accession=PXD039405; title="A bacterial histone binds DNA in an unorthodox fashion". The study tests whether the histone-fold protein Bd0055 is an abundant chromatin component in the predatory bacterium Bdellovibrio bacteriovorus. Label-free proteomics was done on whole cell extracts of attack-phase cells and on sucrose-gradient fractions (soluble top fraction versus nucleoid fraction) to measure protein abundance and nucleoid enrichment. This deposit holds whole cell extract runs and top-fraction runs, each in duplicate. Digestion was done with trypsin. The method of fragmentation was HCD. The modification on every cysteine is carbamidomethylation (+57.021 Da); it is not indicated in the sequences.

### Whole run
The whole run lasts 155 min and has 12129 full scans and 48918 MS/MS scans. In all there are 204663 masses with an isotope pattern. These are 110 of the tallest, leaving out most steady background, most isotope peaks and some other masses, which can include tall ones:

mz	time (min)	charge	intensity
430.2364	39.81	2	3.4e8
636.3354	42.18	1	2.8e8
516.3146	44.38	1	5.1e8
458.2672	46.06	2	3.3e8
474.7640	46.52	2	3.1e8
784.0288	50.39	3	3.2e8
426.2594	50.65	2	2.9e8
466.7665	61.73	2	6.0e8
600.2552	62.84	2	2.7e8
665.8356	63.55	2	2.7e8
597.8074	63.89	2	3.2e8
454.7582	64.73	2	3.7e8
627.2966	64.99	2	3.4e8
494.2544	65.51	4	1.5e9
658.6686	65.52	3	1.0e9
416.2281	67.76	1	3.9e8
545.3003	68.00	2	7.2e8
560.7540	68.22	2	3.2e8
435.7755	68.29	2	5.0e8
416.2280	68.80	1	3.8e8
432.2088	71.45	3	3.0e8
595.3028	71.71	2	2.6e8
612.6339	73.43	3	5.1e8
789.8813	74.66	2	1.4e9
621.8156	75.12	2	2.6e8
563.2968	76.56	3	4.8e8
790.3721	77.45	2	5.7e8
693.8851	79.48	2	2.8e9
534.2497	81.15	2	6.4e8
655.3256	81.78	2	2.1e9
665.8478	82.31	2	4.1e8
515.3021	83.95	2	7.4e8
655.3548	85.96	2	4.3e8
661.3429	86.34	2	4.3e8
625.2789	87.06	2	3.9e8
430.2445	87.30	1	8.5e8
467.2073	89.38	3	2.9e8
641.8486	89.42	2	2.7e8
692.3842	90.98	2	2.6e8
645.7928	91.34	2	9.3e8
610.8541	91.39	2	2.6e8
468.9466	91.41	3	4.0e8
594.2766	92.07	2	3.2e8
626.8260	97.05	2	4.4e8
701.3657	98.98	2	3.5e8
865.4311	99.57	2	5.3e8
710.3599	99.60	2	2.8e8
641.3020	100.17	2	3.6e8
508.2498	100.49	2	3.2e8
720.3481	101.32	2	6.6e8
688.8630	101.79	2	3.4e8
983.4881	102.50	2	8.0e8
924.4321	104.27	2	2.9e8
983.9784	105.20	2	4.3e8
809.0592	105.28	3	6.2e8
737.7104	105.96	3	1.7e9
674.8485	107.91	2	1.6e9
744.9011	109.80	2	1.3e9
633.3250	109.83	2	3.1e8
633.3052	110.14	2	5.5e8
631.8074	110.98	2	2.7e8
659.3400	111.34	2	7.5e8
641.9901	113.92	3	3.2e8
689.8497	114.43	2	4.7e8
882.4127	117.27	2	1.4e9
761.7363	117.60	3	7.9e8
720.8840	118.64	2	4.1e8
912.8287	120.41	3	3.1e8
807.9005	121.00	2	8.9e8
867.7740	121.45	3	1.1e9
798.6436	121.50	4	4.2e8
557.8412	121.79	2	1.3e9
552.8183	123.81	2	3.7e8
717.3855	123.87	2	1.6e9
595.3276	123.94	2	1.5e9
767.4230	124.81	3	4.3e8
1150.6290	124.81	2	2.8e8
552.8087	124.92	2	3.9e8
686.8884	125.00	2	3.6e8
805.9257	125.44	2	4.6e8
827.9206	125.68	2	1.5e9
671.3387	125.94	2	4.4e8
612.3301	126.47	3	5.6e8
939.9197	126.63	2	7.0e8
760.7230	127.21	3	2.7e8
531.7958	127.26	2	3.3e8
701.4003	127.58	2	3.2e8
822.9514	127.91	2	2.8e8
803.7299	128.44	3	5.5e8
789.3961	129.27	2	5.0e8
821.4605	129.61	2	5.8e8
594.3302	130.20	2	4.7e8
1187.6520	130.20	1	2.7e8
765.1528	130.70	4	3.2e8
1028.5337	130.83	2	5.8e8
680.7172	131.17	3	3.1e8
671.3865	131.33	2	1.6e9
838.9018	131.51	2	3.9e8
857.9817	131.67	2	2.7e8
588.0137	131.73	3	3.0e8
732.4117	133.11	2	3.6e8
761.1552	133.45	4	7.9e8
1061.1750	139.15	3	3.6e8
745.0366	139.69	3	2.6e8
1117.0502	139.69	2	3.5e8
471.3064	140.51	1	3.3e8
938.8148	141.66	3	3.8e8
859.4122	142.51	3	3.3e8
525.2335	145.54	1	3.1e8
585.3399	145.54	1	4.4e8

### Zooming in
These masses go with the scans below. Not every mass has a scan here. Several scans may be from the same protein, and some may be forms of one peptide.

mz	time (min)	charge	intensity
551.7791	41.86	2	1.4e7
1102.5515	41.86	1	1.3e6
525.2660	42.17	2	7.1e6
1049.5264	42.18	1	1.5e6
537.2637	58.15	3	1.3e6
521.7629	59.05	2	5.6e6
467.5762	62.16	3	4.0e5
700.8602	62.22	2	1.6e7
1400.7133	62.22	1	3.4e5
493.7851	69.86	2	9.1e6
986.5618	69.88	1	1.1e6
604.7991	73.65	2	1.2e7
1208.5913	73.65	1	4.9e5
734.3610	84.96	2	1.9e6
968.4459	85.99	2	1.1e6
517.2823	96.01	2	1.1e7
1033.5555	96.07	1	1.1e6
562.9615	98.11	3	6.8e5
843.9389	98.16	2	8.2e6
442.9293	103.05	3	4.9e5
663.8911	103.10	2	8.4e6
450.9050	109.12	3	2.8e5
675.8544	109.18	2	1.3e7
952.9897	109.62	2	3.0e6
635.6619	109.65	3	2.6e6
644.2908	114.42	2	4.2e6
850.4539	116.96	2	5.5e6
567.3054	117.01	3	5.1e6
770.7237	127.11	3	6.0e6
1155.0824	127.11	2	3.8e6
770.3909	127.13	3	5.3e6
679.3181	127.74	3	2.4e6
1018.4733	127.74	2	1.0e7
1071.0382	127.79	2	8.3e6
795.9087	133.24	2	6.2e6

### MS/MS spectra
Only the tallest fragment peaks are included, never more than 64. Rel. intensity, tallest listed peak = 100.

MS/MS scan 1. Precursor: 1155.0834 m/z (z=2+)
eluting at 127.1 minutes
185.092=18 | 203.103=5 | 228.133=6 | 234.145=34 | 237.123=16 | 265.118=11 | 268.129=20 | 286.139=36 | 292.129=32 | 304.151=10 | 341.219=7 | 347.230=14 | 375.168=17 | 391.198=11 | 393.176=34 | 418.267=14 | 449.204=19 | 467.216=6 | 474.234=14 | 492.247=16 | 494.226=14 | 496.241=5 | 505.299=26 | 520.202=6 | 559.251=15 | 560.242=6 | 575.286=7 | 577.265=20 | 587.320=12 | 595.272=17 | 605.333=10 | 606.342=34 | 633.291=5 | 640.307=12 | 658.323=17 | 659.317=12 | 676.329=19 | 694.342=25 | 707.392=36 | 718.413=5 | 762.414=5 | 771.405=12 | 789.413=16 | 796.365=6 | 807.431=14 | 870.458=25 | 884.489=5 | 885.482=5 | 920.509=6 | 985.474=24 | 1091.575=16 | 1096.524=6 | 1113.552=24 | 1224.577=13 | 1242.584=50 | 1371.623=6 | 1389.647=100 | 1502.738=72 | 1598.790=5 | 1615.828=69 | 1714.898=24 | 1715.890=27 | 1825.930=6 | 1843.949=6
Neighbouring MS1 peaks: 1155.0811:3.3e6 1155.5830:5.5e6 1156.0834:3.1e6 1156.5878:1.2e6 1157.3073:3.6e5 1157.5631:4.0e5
Putative IDs:
1. TTTYQVLLFEQDYTTSAISK	0.99
Matched peaks: 234.145 y2, 347.230 y3, 418.267 y4, 505.299 y5, 606.342 y6, 707.392 y7, 870.458 y8, 985.474 y9, 1113.552 y10, 1242.584 y11, 1389.647 y12, 1502.738 y13, 1615.828 y14, 1714.898 y15, 203.103 b2, 304.151 b3, 467.216 b4, 595.272 b5, 694.342 b6, 807.431 b7, 920.509 b8, 1096.524 y10-NH3, 1224.577 y11-H2O, 1598.790 y14-NH3, 1825.930 y16-NH3, 185.092 b2-H2O, 286.139 b3-H2O, 449.204 b4-H2O, 577.265 b5-H2O, 676.329 b6-H2O, 789.413 b7-H2O, 228.133 int QV, 237.123 int TY-CO, 265.118 int TY, 292.129 int YQ, 341.219 int QVL, 375.168 int TYQ-H2O, 391.198 int YQV, 393.176 int TYQ, 492.247 int TYQV, 494.226 int TTYQ, 520.202 int FEQD, 1715.890 y15 isotope

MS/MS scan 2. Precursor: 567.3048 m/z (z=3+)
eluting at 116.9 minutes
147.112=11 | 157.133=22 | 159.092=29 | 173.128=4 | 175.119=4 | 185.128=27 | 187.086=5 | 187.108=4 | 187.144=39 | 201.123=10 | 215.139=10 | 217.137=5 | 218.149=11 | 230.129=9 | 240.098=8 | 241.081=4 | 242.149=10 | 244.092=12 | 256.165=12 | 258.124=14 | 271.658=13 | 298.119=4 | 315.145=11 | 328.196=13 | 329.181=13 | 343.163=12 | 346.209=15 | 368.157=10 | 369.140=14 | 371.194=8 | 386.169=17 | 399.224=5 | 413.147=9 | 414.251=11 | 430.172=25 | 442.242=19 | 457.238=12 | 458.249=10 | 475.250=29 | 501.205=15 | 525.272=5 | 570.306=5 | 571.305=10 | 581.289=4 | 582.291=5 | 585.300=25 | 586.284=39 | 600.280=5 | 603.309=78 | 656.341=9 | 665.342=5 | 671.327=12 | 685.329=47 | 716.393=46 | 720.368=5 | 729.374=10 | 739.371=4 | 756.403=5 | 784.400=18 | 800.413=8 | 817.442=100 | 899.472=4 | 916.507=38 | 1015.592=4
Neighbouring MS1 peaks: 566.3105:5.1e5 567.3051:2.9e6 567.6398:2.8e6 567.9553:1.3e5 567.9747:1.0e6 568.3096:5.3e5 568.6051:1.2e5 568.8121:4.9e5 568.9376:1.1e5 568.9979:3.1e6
Putative IDs:
1. LAAWQDVVTIQEQAK	0.99
Matched peaks: 147.112 y1, 218.149 y2, 346.209 y3, 475.250 y4, 603.309 y5, 716.393 y6, 817.442 y7, 916.507 y8, 185.128 b2, 256.165 b3, 442.242 b4, 570.306 b5, 685.329 b6, 784.400 b7, 201.123 y2-NH3, 328.196 y3-H2O, 329.181 y3-NH3, 457.238 y4-H2O, 585.300 y5-H2O, 586.284 y5-NH3, 800.413 y7-NH3, 899.472 y8-NH3, 157.133 a2, 414.251 a4, 756.403 a7, 187.144 int TI-CO, 215.139 int TI, 230.129 int AW-CO, 242.149 int IQ, 244.092 int QD, 258.124 int AW, 315.145 int WQ, 343.163 int QDV, 368.157 int QEQ-H2O, 371.194 int IQE, 386.169 int QEQ, 430.172 int WQD, 501.205 int AWQD, 159.092 immonium W

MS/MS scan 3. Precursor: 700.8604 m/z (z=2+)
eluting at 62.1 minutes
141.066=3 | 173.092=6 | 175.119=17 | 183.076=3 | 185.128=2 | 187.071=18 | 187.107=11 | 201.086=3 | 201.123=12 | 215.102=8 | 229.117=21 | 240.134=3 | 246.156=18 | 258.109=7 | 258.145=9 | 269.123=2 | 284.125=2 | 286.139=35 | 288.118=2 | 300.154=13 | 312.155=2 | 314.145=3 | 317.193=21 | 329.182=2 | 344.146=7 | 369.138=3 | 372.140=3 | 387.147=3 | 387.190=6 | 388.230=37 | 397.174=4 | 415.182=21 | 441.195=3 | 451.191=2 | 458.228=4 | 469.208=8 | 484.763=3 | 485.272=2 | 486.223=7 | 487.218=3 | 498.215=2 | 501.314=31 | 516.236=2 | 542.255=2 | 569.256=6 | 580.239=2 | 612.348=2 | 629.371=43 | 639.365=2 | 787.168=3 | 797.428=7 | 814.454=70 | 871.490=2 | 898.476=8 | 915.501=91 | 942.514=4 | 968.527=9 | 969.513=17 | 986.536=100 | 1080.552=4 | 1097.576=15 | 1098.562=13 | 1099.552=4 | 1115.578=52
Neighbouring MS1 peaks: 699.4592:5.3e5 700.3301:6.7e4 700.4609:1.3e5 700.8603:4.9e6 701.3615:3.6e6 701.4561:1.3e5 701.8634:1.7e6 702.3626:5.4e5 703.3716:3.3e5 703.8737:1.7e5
Putative IDs:
1. ADVEATNAQLAAAR	0.99
Matched peaks: 175.119 y1, 246.156 y2, 317.193 y3, 388.230 y4, 501.314 y5, 629.371 y6, 814.454 y8, 915.501 y9, 986.536 y10, 1115.578 y11, 187.071 b2, 286.139 b3, 415.182 b4, 486.223 b5, 612.348 y6-NH3, 797.428 y8-NH3, 898.476 y9-NH3, 968.527 y10-H2O, 969.513 y10-NH3, 484.763 y10-H2O(2+), 1097.576 y11-H2O, 1098.562 y11-NH3, 397.174 b4-H2O, 569.256 b6-H2O, 258.145 a3, 387.190 a4, 458.228 a5, 173.092 int AT, 183.076 int EA-H2O, 185.128 int LA, 187.107 int DV-CO, 201.086 int EA, 201.123 int VE-CO, 215.102 int DV, 229.117 int VE, 300.154 int VEA, 314.145 int NAQ, 344.146 int DVE

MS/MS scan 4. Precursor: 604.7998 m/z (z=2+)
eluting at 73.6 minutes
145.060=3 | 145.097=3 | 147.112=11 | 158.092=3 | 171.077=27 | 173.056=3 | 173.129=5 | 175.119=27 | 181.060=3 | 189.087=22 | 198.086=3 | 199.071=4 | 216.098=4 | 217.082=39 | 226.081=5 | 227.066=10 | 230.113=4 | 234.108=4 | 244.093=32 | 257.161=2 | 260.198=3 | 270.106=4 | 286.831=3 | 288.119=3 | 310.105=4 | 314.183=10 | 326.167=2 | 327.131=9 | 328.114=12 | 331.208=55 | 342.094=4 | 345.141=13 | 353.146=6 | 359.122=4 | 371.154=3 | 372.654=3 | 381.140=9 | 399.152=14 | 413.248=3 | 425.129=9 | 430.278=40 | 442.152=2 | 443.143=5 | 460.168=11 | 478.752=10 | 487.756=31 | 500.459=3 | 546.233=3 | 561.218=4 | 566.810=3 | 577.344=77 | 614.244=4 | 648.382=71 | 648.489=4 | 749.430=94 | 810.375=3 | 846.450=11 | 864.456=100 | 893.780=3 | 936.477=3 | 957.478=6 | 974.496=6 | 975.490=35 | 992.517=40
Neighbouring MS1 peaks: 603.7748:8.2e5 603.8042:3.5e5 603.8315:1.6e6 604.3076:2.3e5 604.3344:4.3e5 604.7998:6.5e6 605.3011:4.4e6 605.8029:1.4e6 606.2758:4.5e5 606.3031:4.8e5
Putative IDs:
1. TDQDTAFVGVR	0.99
Matched peaks: 175.119 y1, 331.208 y3, 430.278 y4, 577.344 y5, 648.382 y6, 749.430 y7, 864.456 y8, 992.517 y9, 217.082 b2, 345.141 b3, 460.168 b4, 561.218 b5, 158.092 y1-NH3, 257.161 y2-NH3, 314.183 y3-NH3, 413.248 y4-NH3, 846.450 y8-H2O, 975.490 y9-NH3, 487.756 y9-H2O(2+), 199.071 b2-H2O, 327.131 b3-H2O, 328.114 b3-NH3, 442.152 b4-H2O, 443.143 b4-NH3, 614.244 b6-H2O, 189.087 a2, 216.098 int DQ-CO, 244.093 int DQ, 270.106 int DTA-H2O, 288.119 int DTA, 359.122 int DQD

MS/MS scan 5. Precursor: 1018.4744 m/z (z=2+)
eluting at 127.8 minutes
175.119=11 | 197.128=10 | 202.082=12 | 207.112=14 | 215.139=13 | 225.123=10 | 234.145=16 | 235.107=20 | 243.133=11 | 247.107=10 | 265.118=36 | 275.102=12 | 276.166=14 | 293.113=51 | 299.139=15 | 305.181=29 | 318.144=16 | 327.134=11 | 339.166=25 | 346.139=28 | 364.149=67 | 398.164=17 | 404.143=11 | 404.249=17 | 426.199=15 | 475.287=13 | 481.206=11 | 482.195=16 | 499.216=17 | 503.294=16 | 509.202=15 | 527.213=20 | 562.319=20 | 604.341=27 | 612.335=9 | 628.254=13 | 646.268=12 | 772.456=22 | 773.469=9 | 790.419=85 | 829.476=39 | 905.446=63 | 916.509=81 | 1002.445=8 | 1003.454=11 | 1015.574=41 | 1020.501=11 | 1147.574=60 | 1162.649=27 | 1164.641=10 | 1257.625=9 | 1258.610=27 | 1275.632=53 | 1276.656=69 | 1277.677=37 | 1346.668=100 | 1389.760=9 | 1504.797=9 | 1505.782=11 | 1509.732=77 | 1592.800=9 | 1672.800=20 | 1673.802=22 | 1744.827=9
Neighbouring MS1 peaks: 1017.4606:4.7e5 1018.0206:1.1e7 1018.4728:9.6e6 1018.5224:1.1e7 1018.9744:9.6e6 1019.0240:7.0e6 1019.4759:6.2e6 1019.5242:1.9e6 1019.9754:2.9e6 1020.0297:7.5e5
Putative IDs:
1. EYAYYAQEIDWTNLTR	0.99
Matched peaks: 175.119 y1, 276.166 y2, 503.294 y4, 604.341 y5, 790.419 y6, 905.446 y7, 1147.574 y9, 1275.632 y10, 1346.668 y11, 1509.732 y12, 1672.800 y13, 293.113 b2, 364.149 b3, 527.213 b4, 1257.625 y10-H2O, 1258.610 y10-NH3, 275.102 b2-H2O, 346.139 b3-H2O, 509.202 b4-H2O, 265.118 a2, 499.216 a4, 197.128 int LT-H2O, 207.112 int YA-CO, 215.139 int LT, 235.107 int YA, 299.139 int YY-CO, 327.134 int YY, 1673.802 y13 isotope
Another precursor seems to contribute: ELNSSDLNFVSGPLSAVASK (2+), giving 234.145 y2, 243.133 b2, 305.181 y3, 404.249 y4, 475.287 y5, 562.319 y6, 646.268 b6, 772.456 y8, 829.476 y9, 916.509 y10, 1015.574 y11, 1162.649 y12, 1504.797 y15

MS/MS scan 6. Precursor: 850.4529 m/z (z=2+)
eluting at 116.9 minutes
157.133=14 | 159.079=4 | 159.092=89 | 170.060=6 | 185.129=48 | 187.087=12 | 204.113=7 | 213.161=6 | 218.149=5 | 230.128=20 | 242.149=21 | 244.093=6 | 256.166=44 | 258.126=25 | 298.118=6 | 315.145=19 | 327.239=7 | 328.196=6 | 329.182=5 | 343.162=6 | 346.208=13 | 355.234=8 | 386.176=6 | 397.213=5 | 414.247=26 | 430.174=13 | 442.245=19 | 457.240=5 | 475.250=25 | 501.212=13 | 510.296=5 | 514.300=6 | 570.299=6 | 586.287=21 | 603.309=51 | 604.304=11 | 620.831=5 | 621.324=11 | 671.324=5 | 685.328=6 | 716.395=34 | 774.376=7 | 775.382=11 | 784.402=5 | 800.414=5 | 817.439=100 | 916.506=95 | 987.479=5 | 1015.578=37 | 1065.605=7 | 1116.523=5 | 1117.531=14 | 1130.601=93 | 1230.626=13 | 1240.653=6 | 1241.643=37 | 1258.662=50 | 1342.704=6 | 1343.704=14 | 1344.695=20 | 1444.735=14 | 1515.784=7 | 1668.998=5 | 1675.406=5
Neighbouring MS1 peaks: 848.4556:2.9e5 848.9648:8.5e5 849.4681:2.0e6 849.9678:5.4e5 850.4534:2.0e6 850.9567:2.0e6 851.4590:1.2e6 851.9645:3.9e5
The same neutral mass as scan 2, in a different charge state and at about the same time. The peaks in common include that scan's b7, y2, y3, y4, y5, y6, y7 and y8.
Putative IDs:
1. LAAWQDVVTIQEQAK	0.99
Matched peaks: 218.149 y2, 346.208 y3, 475.250 y4, 603.309 y5, 716.395 y6, 817.439 y7, 916.506 y8, 1015.578 y9, 1130.601 y10, 1258.662 y11, 1444.735 y12, 1515.784 y13, 185.129 b2, 256.166 b3, 442.245 b4, 570.299 b5, 685.328 b6, 784.402 b7, 328.196 y3-H2O, 329.182 y3-NH3, 457.240 y4-H2O, 586.287 y5-NH3, 800.414 y7-NH3, 1240.653 y11-H2O, 1241.643 y11-NH3, 620.831 y11-H2O(2+), 621.324 y11-NH3(2+), 157.133 a2, 414.247 a4, 230.128 int AW-CO, 244.093 int QD, 258.126 int AW, 315.145 int WQ, 343.162 int QDV, 430.174 int WQD, 501.212 int AWQD, 159.092 immonium W
Another precursor seems to contribute: IAGILLENVAQGDEVR (2+), giving 242.149 b3, 355.234 b4, 774.376 y7, 987.479 y9, 1116.523 y10

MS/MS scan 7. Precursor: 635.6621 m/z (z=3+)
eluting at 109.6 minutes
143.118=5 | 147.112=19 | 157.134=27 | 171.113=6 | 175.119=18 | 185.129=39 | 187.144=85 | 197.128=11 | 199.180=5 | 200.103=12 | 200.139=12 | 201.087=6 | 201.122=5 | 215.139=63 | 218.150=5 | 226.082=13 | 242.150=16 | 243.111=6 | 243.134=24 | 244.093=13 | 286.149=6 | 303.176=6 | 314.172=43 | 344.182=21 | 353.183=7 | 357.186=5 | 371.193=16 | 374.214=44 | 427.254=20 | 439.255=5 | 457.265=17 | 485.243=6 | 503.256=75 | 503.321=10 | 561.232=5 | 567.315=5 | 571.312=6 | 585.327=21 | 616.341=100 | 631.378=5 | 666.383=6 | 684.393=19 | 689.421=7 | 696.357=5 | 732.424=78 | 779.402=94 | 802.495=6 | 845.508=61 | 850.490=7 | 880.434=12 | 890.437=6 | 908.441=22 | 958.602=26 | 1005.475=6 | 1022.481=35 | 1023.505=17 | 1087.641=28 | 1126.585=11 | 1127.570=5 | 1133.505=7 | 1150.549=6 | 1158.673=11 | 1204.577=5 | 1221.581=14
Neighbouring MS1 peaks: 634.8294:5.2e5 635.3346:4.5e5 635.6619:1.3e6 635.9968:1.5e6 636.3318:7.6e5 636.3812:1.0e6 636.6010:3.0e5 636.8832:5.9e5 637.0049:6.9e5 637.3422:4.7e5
Putative IDs:
1. TLELQVAQNEYLEAQR	0.99
Matched peaks: 175.119 y1, 303.176 y2, 374.214 y3, 503.256 y4, 616.341 y5, 779.402 y6, 908.441 y7, 1022.481 y8, 1150.549 y9, 1221.581 y10, 215.139 b2, 344.182 b3, 457.265 b4, 585.327 b5, 684.393 b6, 1126.585 b10, 286.149 y2-NH3, 357.186 y3-NH3, 485.243 y4-H2O, 890.437 y7-H2O, 197.128 b2-H2O, 439.255 b4-H2O, 567.315 b5-H2O, 666.383 b6-H2O, 187.144 a2, 143.118 int VA-CO, 171.113 int VA, 200.103 int AQ, 201.087 int EA, 226.082 int NE-H2O, 242.150 int LQ, 243.111 int QN, 243.134 int LE, 244.093 int NE, 314.172 int LEA, 353.183 int ELQ-H2O, 371.193 int ELQ

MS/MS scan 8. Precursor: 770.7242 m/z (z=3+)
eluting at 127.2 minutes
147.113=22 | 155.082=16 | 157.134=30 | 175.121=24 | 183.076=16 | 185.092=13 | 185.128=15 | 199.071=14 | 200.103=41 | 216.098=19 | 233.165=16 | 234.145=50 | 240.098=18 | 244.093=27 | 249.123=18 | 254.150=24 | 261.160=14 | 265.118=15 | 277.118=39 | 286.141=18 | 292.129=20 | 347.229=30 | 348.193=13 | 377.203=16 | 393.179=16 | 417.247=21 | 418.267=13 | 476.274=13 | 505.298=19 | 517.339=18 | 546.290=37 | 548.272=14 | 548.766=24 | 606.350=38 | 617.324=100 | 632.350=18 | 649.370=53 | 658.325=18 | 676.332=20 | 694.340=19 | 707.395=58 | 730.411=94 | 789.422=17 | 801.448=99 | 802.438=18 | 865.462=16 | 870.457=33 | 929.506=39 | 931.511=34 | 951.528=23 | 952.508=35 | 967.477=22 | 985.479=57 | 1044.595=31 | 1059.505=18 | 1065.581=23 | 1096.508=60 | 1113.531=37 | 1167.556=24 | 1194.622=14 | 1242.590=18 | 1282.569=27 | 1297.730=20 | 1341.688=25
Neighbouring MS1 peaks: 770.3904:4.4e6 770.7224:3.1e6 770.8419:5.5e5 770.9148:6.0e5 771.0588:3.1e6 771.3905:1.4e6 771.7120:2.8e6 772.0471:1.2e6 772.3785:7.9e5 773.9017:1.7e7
Putative IDs:
1. TTTYQVLLFEQDYTTSAISK selected as M+1	0.99
Matched peaks: 147.113 y1, 234.145 y2, 347.229 y3, 418.267 y4, 505.298 y5, 606.350 y6, 707.395 y7, 870.457 y8, 985.479 y9, 1113.531 y10, 1242.590 y11, 694.340 b6, 967.477 y9-H2O, 1096.508 y10-NH3, 548.272 y10-H2O(2+), 548.766 y10-NH3(2+), 185.092 b2-H2O, 286.141 b3-H2O, 676.332 b6-H2O, 789.422 b7-H2O, 393.179 int TYQ

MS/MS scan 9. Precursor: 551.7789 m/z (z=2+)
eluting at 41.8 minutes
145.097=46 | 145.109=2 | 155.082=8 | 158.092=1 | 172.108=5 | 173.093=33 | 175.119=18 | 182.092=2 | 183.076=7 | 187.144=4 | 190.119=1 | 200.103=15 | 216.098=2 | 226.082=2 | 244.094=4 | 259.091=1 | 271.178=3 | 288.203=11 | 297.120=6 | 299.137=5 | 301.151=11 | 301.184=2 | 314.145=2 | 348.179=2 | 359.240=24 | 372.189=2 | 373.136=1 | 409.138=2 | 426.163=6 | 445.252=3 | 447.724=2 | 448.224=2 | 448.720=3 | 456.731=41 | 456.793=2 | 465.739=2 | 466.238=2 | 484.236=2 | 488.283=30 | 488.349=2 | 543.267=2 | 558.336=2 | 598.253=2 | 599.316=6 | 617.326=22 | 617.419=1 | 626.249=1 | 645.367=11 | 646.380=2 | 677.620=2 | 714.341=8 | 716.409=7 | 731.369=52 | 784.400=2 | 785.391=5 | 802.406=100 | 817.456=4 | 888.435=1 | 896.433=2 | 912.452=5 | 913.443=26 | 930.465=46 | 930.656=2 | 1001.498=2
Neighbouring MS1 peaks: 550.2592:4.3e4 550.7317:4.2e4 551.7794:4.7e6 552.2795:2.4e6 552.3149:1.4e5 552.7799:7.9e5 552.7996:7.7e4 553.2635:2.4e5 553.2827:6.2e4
Putative IDs:
1. TAQANEEALR	0.99
Matched peaks: 175.119 y1, 288.203 y2, 359.240 y3, 488.283 y4, 617.326 y5, 731.369 y6, 802.406 y7, 930.465 y8, 465.739 y8(2+), 1001.498 y9, 173.093 b2, 301.151 b3, 372.189 b4, 158.092 y1-NH3, 271.178 y2-NH3, 599.316 y5-H2O, 714.341 y6-NH3, 784.400 y7-H2O, 912.452 y8-H2O, 913.443 y8-NH3, 456.731 y8-H2O(2+), 155.082 b2-H2O, 598.253 b6-NH3, 145.097 a2, 543.267 precursor-NH3(2+), 172.108 int AQ-CO, 200.103 int AQ, 216.098 int NE-CO, 226.082 int NE-H2O, 244.094 int NE, 259.091 int EE, 314.145 int QAN, 373.136 int NEE

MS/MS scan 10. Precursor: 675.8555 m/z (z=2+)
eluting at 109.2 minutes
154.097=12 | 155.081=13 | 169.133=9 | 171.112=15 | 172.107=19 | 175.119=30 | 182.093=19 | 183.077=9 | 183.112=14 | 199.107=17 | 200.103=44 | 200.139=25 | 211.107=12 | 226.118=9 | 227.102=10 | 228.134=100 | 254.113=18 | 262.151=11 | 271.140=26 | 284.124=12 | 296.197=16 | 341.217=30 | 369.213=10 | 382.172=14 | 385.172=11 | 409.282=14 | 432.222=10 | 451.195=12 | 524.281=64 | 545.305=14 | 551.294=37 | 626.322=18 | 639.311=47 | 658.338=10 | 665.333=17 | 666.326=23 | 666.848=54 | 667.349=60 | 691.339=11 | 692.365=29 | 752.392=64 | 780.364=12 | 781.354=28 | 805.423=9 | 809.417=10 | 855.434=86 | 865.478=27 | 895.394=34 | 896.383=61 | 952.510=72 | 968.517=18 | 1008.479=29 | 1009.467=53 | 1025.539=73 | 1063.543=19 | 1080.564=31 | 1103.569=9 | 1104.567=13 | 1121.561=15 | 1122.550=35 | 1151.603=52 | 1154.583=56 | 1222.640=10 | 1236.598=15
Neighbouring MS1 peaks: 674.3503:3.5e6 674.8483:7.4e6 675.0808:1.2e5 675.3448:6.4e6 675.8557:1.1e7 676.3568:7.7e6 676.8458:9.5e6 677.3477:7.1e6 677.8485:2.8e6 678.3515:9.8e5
Putative IDs:
1. QAAQSILDYVSR	0.99
Matched peaks: 175.119 y1, 262.151 y2, 524.281 y4, 639.311 y5, 752.392 y6, 865.478 y7, 952.510 y8, 1080.564 y9, 1151.603 y10, 1222.640 y11, 200.103 b2, 271.140 b3, 1063.543 y9-NH3, 182.093 b2-H2O, 183.077 b2-NH3, 254.113 b3-NH3, 382.172 b4-NH3, 809.417 b8-H2O, 172.107 a2, 666.848 precursor-H2O(2+), 667.349 precursor-H2O(2+) isotope
Another precursor seems to contribute: INLLDDNQFTR (2+), giving 228.134 b2, 341.217 b3, 551.294 y4, 665.333 y5, 780.364 y6, 895.394 y7, 1008.479 y8, 1121.561 y9

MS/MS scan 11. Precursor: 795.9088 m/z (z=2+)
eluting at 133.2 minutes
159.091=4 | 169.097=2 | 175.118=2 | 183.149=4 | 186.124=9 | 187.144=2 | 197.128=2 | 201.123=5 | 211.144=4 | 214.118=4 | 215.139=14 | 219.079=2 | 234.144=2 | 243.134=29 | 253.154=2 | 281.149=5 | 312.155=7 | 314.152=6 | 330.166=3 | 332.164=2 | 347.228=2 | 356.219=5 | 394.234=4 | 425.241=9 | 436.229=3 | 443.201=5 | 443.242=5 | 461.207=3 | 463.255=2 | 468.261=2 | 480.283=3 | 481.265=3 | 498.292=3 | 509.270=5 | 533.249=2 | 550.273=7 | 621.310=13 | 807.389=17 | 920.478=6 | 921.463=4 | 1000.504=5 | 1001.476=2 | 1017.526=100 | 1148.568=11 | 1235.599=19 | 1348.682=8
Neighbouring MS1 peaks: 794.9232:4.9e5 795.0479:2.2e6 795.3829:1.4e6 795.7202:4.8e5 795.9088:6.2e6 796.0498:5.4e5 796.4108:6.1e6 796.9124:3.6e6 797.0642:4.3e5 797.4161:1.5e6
Putative IDs:
1. LELSMPLWANGFGR	0.99
Matched peaks: 175.118 y1, 436.229 y4, 550.273 y5, 621.310 y6, 807.389 y7, 920.478 y8, 1017.526 y9, 509.270 y9(2+), 1148.568 y10, 1235.599 y11, 1348.682 y12, 243.134 b2, 356.219 b3, 533.249 y5-NH3, 1000.504 y9-NH3, 425.241 b4-H2O, 215.139 a2, 183.149 int PL-CO, 201.123 int LS, 211.144 int PL, 219.079 int SM, 312.155 int ELS-H2O, 314.152 int LSM-H2O, 330.166 int ELS, 332.164 int LSM, 461.207 int ELSM, 468.261 int PLWA, 159.091 immonium W

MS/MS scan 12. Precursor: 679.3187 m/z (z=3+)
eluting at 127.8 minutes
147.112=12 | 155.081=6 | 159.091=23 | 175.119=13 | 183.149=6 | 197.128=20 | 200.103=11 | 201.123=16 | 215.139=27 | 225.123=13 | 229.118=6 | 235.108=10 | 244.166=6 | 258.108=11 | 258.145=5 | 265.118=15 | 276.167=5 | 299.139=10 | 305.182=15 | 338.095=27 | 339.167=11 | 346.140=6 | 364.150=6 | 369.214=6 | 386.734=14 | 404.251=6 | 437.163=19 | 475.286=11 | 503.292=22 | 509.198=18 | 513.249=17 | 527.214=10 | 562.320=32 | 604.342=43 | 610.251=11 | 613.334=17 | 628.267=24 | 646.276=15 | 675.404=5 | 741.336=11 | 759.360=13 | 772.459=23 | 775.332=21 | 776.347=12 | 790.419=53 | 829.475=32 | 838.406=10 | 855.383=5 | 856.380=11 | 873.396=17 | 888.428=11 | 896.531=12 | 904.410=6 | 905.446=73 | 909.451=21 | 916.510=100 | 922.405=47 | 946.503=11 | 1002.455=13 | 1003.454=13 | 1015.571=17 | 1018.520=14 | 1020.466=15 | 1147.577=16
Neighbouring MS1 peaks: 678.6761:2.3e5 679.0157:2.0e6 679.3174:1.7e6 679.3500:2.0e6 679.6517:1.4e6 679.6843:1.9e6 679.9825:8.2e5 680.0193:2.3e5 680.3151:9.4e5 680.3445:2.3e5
Same neutral mass as scan 5, at another charge and at about the same time. Recurring here: scan 5's b4, y1, y2, y4, y5, y6, y7 and y9.
Putative IDs:
1. EYAYYAQEIDWTNLTR	0.99
Matched peaks: 175.119 y1, 276.167 y2, 503.292 y4, 604.342 y5, 790.419 y6, 905.446 y7, 1018.520 y8, 1147.577 y9, 364.150 b3, 527.214 b4, 888.428 y7-NH3, 346.140 b3-H2O, 509.198 b4-H2O, 265.118 a2, 159.091 immonium W

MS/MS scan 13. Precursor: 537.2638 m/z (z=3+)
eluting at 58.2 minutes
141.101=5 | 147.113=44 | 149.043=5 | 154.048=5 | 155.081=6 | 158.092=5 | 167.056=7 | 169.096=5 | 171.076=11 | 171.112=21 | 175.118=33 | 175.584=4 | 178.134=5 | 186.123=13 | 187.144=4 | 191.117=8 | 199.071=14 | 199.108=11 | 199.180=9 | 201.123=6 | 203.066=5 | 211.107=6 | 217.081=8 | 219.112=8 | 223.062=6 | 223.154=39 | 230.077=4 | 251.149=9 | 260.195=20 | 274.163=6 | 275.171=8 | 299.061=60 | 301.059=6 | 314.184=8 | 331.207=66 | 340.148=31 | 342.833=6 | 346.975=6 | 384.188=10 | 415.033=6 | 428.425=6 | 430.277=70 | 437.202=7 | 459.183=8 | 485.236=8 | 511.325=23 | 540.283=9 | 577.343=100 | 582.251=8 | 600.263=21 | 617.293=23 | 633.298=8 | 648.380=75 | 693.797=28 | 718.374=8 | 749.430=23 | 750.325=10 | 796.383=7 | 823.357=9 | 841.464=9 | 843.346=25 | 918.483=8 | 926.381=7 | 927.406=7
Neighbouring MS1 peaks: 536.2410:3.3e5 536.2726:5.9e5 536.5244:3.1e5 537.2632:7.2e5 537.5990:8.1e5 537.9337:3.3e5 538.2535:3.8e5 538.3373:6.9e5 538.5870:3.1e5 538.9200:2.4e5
Against scan 4, this peptide measures about 401.18 Da heavier. The peaks in common include scan 4's y1, y3, y4, y5, y6 and y7.
Putative IDs:
1. ESGKTDQDTAFVGVR	0.99
Matched peaks: 175.118 y1, 331.207 y3, 430.277 y4, 577.343 y5, 648.380 y6, 749.430 y7, 217.081 b2, 158.092 y1-NH3, 314.184 y3-NH3, 199.071 b2-H2O, 384.188 b4-H2O, 485.236 b5-H2O, 600.263 b6-H2O, 843.346 b8-H2O, 582.251 b11-NH3(2+), 186.123 int GK, 191.117 int AF-CO, 219.112 int AF

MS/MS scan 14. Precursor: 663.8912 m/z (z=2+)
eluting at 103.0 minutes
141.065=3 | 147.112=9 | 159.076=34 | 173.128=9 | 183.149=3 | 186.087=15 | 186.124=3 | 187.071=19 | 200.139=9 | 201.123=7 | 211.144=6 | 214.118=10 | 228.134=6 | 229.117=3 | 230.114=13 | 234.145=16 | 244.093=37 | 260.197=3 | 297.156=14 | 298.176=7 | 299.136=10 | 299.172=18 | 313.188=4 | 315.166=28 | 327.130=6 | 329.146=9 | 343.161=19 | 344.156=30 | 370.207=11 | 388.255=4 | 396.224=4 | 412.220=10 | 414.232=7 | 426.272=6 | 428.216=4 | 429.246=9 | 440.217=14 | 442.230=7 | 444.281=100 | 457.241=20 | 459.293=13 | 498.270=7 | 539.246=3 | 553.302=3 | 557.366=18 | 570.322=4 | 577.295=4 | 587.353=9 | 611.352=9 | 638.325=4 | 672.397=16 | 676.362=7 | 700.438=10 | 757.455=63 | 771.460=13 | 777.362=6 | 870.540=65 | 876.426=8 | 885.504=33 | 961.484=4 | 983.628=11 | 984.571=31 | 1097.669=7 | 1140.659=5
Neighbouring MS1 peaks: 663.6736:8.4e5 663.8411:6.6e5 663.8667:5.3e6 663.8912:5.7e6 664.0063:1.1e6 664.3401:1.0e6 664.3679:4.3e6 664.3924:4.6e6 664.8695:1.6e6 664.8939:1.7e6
Putative IDs:
1. SAANILGLQAQIK	0.99
Matched peaks: 147.112 y1, 260.197 y2, 388.255 y3, 459.293 y4, 587.353 y5, 700.438 y6, 757.455 y7, 870.540 y8, 983.628 y9, 1097.669 y10, 159.076 b2, 230.114 b3, 344.156 b4, 457.241 b5, 570.322 b6, 141.065 b2-H2O, 327.130 b4-NH3, 440.217 b5-NH3, 553.302 b6-NH3, 429.246 a5, 299.172 int ANI, 313.188 int LQA, 370.207 int AANI

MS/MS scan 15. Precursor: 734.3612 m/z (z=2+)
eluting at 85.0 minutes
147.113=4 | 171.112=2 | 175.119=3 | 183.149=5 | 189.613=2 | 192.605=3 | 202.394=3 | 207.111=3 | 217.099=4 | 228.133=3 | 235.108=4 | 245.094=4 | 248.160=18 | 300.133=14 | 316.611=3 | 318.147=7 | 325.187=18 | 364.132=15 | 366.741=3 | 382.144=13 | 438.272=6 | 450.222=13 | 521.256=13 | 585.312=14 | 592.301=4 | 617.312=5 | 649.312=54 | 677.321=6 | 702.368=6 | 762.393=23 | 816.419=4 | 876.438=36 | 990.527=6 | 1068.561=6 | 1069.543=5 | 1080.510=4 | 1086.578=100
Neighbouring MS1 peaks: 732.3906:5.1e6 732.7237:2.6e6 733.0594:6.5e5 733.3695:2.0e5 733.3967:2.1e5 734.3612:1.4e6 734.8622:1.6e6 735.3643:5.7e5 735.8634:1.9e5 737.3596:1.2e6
Putative IDs:
1. FSM[+15.9949]PLNIGAASDTK	0.99
Matched peaks: 147.113 y1, 248.160 y2, 450.222 y4, 521.256 y5, 592.301 y6, 649.312 y7, 762.393 y8, 1086.578 y11, 617.312 y12(2+), 235.108 b2, 382.144 b3, 876.438 b8, 1068.561 y11-H2O, 1069.543 y11-NH3, 585.312 y12-CH4SO(2+), 217.099 b2-H2O, 318.147 b3-CH4SO, 364.132 b3-H2O, 207.111 a2, 171.112 int IG, 228.133 int LN, 245.094 int M[+15.9949]P, 325.187 int PLN, 438.272 int PLNI

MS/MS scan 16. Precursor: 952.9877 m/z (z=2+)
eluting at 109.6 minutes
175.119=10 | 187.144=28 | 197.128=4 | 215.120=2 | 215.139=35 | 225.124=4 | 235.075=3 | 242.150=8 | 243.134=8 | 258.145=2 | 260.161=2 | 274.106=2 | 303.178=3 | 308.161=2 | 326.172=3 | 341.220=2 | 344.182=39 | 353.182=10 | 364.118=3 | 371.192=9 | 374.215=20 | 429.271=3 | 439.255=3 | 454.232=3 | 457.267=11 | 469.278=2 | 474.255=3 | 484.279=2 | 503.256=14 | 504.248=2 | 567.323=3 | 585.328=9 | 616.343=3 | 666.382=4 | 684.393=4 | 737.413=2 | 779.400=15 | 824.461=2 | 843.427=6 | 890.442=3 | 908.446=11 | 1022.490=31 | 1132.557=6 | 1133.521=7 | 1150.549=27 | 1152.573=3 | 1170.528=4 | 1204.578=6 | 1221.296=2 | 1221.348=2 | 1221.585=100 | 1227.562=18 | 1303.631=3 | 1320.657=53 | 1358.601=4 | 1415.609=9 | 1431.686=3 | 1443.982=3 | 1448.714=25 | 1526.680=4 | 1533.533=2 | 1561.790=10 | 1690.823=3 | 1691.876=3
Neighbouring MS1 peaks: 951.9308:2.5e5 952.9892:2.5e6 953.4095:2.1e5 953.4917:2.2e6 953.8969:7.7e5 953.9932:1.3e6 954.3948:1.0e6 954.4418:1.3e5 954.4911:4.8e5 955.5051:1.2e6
Same neutral mass as scan 7, in a different charge state and at about the same time. Recurring here: scan 7's y3, y4, y5, y6, y7, y8, y9 and y10.
Putative IDs:
1. TLELQVAQNEYLEAQR	0.99
Matched peaks: 175.119 y1, 303.178 y2, 374.215 y3, 503.256 y4, 616.343 y5, 779.400 y6, 908.446 y7, 1022.490 y8, 1150.549 y9, 1221.585 y10, 1320.657 y11, 1448.714 y12, 1561.790 y13, 215.139 b2, 344.182 b3, 457.267 b4, 585.328 b5, 684.393 b6, 890.442 y7-H2O, 1133.521 y9-NH3, 1303.631 y11-NH3, 1431.686 y12-NH3, 197.128 b2-H2O, 326.172 b3-H2O, 439.255 b4-H2O, 666.382 b6-H2O, 737.413 b7-H2O, 187.144 a2, 429.271 a4, 225.124 int LE-H2O, 242.150 int LQ, 243.134 int LE, 341.220 int LQV, 353.182 int ELQ-H2O, 371.192 int ELQ, 484.279 int LELQ

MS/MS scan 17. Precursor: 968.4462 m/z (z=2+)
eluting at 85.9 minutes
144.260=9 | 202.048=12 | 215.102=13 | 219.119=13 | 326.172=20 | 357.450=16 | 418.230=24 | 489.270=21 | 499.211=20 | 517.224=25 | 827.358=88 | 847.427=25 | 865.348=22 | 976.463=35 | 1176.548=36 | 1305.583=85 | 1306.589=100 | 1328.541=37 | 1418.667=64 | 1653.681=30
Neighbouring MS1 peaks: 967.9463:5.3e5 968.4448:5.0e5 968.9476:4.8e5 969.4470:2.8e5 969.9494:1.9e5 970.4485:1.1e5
Putative IDs: no peptide assigned

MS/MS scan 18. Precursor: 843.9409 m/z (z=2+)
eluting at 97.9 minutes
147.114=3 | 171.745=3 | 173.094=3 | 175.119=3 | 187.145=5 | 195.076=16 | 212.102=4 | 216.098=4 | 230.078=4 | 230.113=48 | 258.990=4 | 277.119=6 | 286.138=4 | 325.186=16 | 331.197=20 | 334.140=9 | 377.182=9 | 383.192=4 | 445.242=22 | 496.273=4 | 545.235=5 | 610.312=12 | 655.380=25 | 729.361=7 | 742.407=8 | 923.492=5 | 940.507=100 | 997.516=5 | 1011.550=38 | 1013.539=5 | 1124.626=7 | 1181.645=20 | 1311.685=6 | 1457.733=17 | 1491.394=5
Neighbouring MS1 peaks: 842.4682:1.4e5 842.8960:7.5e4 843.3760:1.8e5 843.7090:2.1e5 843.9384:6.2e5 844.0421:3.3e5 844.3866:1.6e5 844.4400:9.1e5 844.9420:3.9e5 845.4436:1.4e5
Putative IDs:
1. TQFEGLAPTSPINPSK	0.99
Matched peaks: 147.114 y1, 331.197 y3, 445.242 y4, 655.380 y6, 742.407 y7, 940.507 y9, 1011.550 y10, 1124.626 y11, 1181.645 y12, 230.113 b2, 377.182 b3, 923.492 y9-NH3, 212.102 b2-H2O, 545.235 b5-H2O, 729.361 b7-H2O, 277.119 int FE, 286.138 int PTS, 325.186 int PIN, 334.140 int FEG, 383.192 int PTSP, 496.273 int PTSPI

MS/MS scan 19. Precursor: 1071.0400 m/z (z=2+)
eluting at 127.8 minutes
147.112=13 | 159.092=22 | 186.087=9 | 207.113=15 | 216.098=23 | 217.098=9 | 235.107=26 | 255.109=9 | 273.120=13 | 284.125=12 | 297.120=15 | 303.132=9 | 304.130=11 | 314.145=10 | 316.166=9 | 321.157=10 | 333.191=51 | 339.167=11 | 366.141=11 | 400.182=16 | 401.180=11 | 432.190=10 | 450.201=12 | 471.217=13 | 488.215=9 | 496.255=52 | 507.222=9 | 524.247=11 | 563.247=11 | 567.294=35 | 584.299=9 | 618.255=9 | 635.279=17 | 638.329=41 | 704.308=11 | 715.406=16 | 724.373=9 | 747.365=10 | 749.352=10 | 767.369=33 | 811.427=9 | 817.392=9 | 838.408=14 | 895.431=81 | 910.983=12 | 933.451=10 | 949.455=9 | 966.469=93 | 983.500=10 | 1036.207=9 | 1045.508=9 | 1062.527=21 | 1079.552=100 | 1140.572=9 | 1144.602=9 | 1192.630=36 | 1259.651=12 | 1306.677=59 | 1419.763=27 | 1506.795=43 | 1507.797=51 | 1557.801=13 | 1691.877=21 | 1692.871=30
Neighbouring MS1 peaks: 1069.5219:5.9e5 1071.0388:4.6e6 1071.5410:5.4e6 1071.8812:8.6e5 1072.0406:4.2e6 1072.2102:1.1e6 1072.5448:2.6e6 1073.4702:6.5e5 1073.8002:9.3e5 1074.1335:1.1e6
Putative IDs:
1. FSSQGQSLNILAGAEAAYWK	0.99
Matched peaks: 147.112 y1, 333.191 y2, 496.255 y3, 567.294 y4, 638.329 y5, 767.369 y6, 838.408 y7, 895.431 y8, 966.469 y9, 1079.552 y10, 1192.630 y11, 1306.677 y12, 1419.763 y13, 1506.795 y14, 1691.877 y16, 235.107 b2, 450.201 b4, 507.222 b5, 635.279 b6, 1062.527 b10, 316.166 y2-NH3, 749.352 y6-H2O, 217.098 b2-H2O, 304.130 b3-H2O, 432.190 b4-H2O, 618.255 b6-NH3, 704.308 b7-H2O, 817.392 b8-H2O, 1045.508 b10-NH3, 207.113 a2, 186.087 int QG, 216.098 int SQ, 255.109 int SQG-H2O, 273.120 int SQG, 303.132 int SSQ, 314.145 int QGQ, 401.180 int SQGQ, 159.092 immonium W, 1507.797 y14 isotope, 1692.871 y16 isotope

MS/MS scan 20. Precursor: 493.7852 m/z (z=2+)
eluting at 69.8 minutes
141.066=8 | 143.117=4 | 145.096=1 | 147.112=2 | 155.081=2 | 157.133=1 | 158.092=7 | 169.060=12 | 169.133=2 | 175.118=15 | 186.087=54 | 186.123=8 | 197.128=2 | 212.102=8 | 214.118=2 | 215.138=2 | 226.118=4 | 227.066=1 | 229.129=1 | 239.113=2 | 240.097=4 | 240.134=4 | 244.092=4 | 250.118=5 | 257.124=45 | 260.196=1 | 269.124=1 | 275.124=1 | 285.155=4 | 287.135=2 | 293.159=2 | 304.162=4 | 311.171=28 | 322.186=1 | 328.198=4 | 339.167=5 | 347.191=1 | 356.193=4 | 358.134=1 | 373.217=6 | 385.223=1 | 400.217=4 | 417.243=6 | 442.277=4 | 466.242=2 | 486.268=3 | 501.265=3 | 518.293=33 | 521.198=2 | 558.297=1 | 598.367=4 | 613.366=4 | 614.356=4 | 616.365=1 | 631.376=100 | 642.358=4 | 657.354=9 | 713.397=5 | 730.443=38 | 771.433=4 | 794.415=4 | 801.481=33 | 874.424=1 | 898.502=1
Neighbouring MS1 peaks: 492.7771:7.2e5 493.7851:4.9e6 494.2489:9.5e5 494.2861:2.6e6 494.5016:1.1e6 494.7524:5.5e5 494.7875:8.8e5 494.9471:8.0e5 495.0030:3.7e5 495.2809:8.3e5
Putative IDs:
1. ANAVITLER	0.99
Matched peaks: 175.118 y1, 304.162 y2, 417.243 y3, 518.293 y4, 631.376 y5, 730.443 y6, 801.481 y7, 186.087 b2, 257.124 b3, 356.193 b4, 287.135 y2-NH3, 400.217 y3-NH3, 501.265 y4-NH3, 613.366 y5-H2O, 898.502 y8-NH3, 169.060 b2-NH3, 239.113 b3-H2O, 240.097 b3-NH3, 339.167 b4-NH3, 158.092 a2, 229.129 a3, 328.198 a4, 197.128 int IT-H2O, 215.138 int IT, 285.155 int NAV
Another precursor seems to contribute: DQNYPGAIAIHHPNVAEK (4+), giving 147.112 y1, 244.092 b2, 347.191 y3, 358.134 b3, 521.198 b4, 657.354 y6, 794.415 y7

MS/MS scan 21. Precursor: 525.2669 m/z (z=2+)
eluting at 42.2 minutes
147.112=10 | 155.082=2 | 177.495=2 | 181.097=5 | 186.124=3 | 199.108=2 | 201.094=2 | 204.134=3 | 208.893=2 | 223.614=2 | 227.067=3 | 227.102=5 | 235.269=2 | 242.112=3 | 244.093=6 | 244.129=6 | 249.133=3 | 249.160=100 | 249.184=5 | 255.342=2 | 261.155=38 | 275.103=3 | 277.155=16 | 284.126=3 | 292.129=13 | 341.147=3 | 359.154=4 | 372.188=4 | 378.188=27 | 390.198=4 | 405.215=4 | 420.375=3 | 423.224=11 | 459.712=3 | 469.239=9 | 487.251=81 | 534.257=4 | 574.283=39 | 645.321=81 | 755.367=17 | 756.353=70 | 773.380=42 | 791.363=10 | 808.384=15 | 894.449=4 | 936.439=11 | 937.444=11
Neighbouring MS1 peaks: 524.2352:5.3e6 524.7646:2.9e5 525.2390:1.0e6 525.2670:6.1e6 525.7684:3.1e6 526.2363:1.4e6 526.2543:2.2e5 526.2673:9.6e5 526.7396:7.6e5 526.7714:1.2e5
Putative IDs:
1. LYQASPEGGK	0.99
Matched peaks: 147.112 y1, 204.134 y2, 261.155 y3, 390.198 y4, 487.251 y5, 244.129 y5(2+), 574.283 y6, 645.321 y7, 773.380 y8, 936.439 y9, 277.155 b2, 405.215 b3, 186.124 y2-H2O, 372.188 y4-H2O, 469.239 y5-H2O, 755.367 y8-H2O, 756.353 y8-NH3, 378.188 y8-H2O(2+), 249.160 a2, 199.108 int PE-CO, 227.102 int PE, 244.093 int EGG, 284.126 int PEG, 292.129 int YQ, 341.147 int PEGG, 937.444 y9 isotope

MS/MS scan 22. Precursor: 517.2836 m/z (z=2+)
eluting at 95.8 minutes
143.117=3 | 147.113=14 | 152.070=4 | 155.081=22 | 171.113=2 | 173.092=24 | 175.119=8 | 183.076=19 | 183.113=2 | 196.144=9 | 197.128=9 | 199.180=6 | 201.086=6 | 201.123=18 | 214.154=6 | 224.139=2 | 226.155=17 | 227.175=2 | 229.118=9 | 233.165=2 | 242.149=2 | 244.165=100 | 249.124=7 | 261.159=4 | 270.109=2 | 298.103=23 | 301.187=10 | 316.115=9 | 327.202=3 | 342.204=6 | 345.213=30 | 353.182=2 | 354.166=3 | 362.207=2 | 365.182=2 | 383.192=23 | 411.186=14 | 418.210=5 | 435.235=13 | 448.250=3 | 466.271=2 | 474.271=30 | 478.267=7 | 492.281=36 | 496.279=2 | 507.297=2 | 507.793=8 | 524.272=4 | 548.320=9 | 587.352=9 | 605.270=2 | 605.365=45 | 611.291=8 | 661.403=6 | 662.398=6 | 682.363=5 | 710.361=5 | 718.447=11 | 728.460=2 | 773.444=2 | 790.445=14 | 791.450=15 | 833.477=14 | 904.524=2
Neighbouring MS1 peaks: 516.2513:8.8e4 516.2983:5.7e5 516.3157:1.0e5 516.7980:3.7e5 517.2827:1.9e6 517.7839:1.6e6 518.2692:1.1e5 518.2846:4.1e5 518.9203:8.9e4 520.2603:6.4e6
Putative IDs:
1. EADLIFTPK	0.99
Matched peaks: 147.113 y1, 244.165 y2, 345.213 y3, 492.281 y4, 605.365 y5, 718.447 y6, 833.477 y7, 201.086 b2, 316.115 b3, 226.155 y2-H2O, 327.202 y3-H2O, 474.271 y4-H2O, 587.352 y5-H2O, 183.076 b2-H2O, 298.103 b3-H2O, 411.186 b4-H2O, 524.272 b5-H2O, 173.092 a2, 199.180 int LI-CO, 201.123 int DL-CO, 227.175 int LI, 229.118 int DL, 233.165 int IF-CO, 249.124 int FT, 261.159 int IF, 342.204 int DLI, 362.207 int IFT

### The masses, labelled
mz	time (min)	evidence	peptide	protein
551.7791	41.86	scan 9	TAQANEEALR	Putative outer membrane protein (Q6MIT9)
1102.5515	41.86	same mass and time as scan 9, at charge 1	TAQANEEALR	Putative outer membrane protein (Q6MIT9)
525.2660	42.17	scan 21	LYQASPEGGK	Putative outer membrane protein (Q6MIT9)
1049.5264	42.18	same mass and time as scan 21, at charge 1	LYQASPEGGK	Putative outer membrane protein (Q6MIT9)
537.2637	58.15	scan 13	ESGKTDQDTAFVGVR	Putative outer membrane protein (Q6MIT9)
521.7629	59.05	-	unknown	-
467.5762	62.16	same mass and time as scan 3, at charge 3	ADVEATNAQLAAAR	Putative outer membrane protein (Q6MIT9)
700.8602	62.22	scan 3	ADVEATNAQLAAAR	Putative outer membrane protein (Q6MIT9)
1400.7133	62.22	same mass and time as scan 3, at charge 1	ADVEATNAQLAAAR	Putative outer membrane protein (Q6MIT9)
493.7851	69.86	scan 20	ANAVITLER	Putative outer membrane protein (Q6MIT9)
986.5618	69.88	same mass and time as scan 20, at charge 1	ANAVITLER	Putative outer membrane protein (Q6MIT9)
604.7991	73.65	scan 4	TDQDTAFVGVR	Putative outer membrane protein (Q6MIT9)
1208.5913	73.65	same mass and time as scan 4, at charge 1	TDQDTAFVGVR	Putative outer membrane protein (Q6MIT9)
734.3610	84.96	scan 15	FSM[+15.9949]PLNIGAASDTK	Putative outer membrane protein (Q6MIT9)
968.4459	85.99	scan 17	unknown	-
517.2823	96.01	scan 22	EADLIFTPK	Putative outer membrane protein (Q6MIT9)
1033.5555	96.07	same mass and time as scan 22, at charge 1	EADLIFTPK	Putative outer membrane protein (Q6MIT9)
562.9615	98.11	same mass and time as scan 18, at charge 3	TQFEGLAPTSPINPSK	Putative outer membrane protein (Q6MIT9)
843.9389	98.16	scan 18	TQFEGLAPTSPINPSK	Putative outer membrane protein (Q6MIT9)
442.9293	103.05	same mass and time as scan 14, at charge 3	SAANILGLQAQIK	Putative outer membrane protein (Q6MIT9)
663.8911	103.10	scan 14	SAANILGLQAQIK	Putative outer membrane protein (Q6MIT9)
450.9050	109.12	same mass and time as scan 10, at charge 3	QAAQSILDYVSR	Putative outer membrane protein (Q6MIT9)
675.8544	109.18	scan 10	QAAQSILDYVSR	Putative outer membrane protein (Q6MIT9)
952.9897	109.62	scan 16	TLELQVAQNEYLEAQR	Putative outer membrane protein (Q6MIT9)
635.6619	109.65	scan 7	TLELQVAQNEYLEAQR	Putative outer membrane protein (Q6MIT9)
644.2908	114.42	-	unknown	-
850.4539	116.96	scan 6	LAAWQDVVTIQEQAK	Putative outer membrane protein (Q6MIT9)
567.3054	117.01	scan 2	LAAWQDVVTIQEQAK	Putative outer membrane protein (Q6MIT9)
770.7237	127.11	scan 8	TTTYQVLLFEQDYTTSAISK selected as M+1	Putative outer membrane protein (Q6MIT9)
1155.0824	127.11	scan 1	TTTYQVLLFEQDYTTSAISK	Putative outer membrane protein (Q6MIT9)
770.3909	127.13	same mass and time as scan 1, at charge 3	TTTYQVLLFEQDYTTSAISK	Putative outer membrane protein (Q6MIT9)
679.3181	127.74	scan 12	EYAYYAQEIDWTNLTR	Putative outer membrane protein (Q6MIT9)
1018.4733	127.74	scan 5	EYAYYAQEIDWTNLTR	Putative outer membrane protein (Q6MIT9)
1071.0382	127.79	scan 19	FSSQGQSLNILAGAEAAYWK	Putative outer membrane protein (Q6MIT9)
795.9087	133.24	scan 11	LELSMPLWANGFGR	Putative outer membrane protein (Q6MIT9)

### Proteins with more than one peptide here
- Scans 1, 2, 3, 4, 5, 6, 7, 8, 9, 10, 11, 12, 13, 14, 15, 16, 18, 19, 20, 21 and 22: 17 peptides of Putative outer membrane protein (Bd3059, Q6MIT9). These scans cover residues 89-97, 147-162, 170-193, 201-247, 270-285, 324-346, 372-400, 415-430, 465-484 and 487-509 of its 509 residues.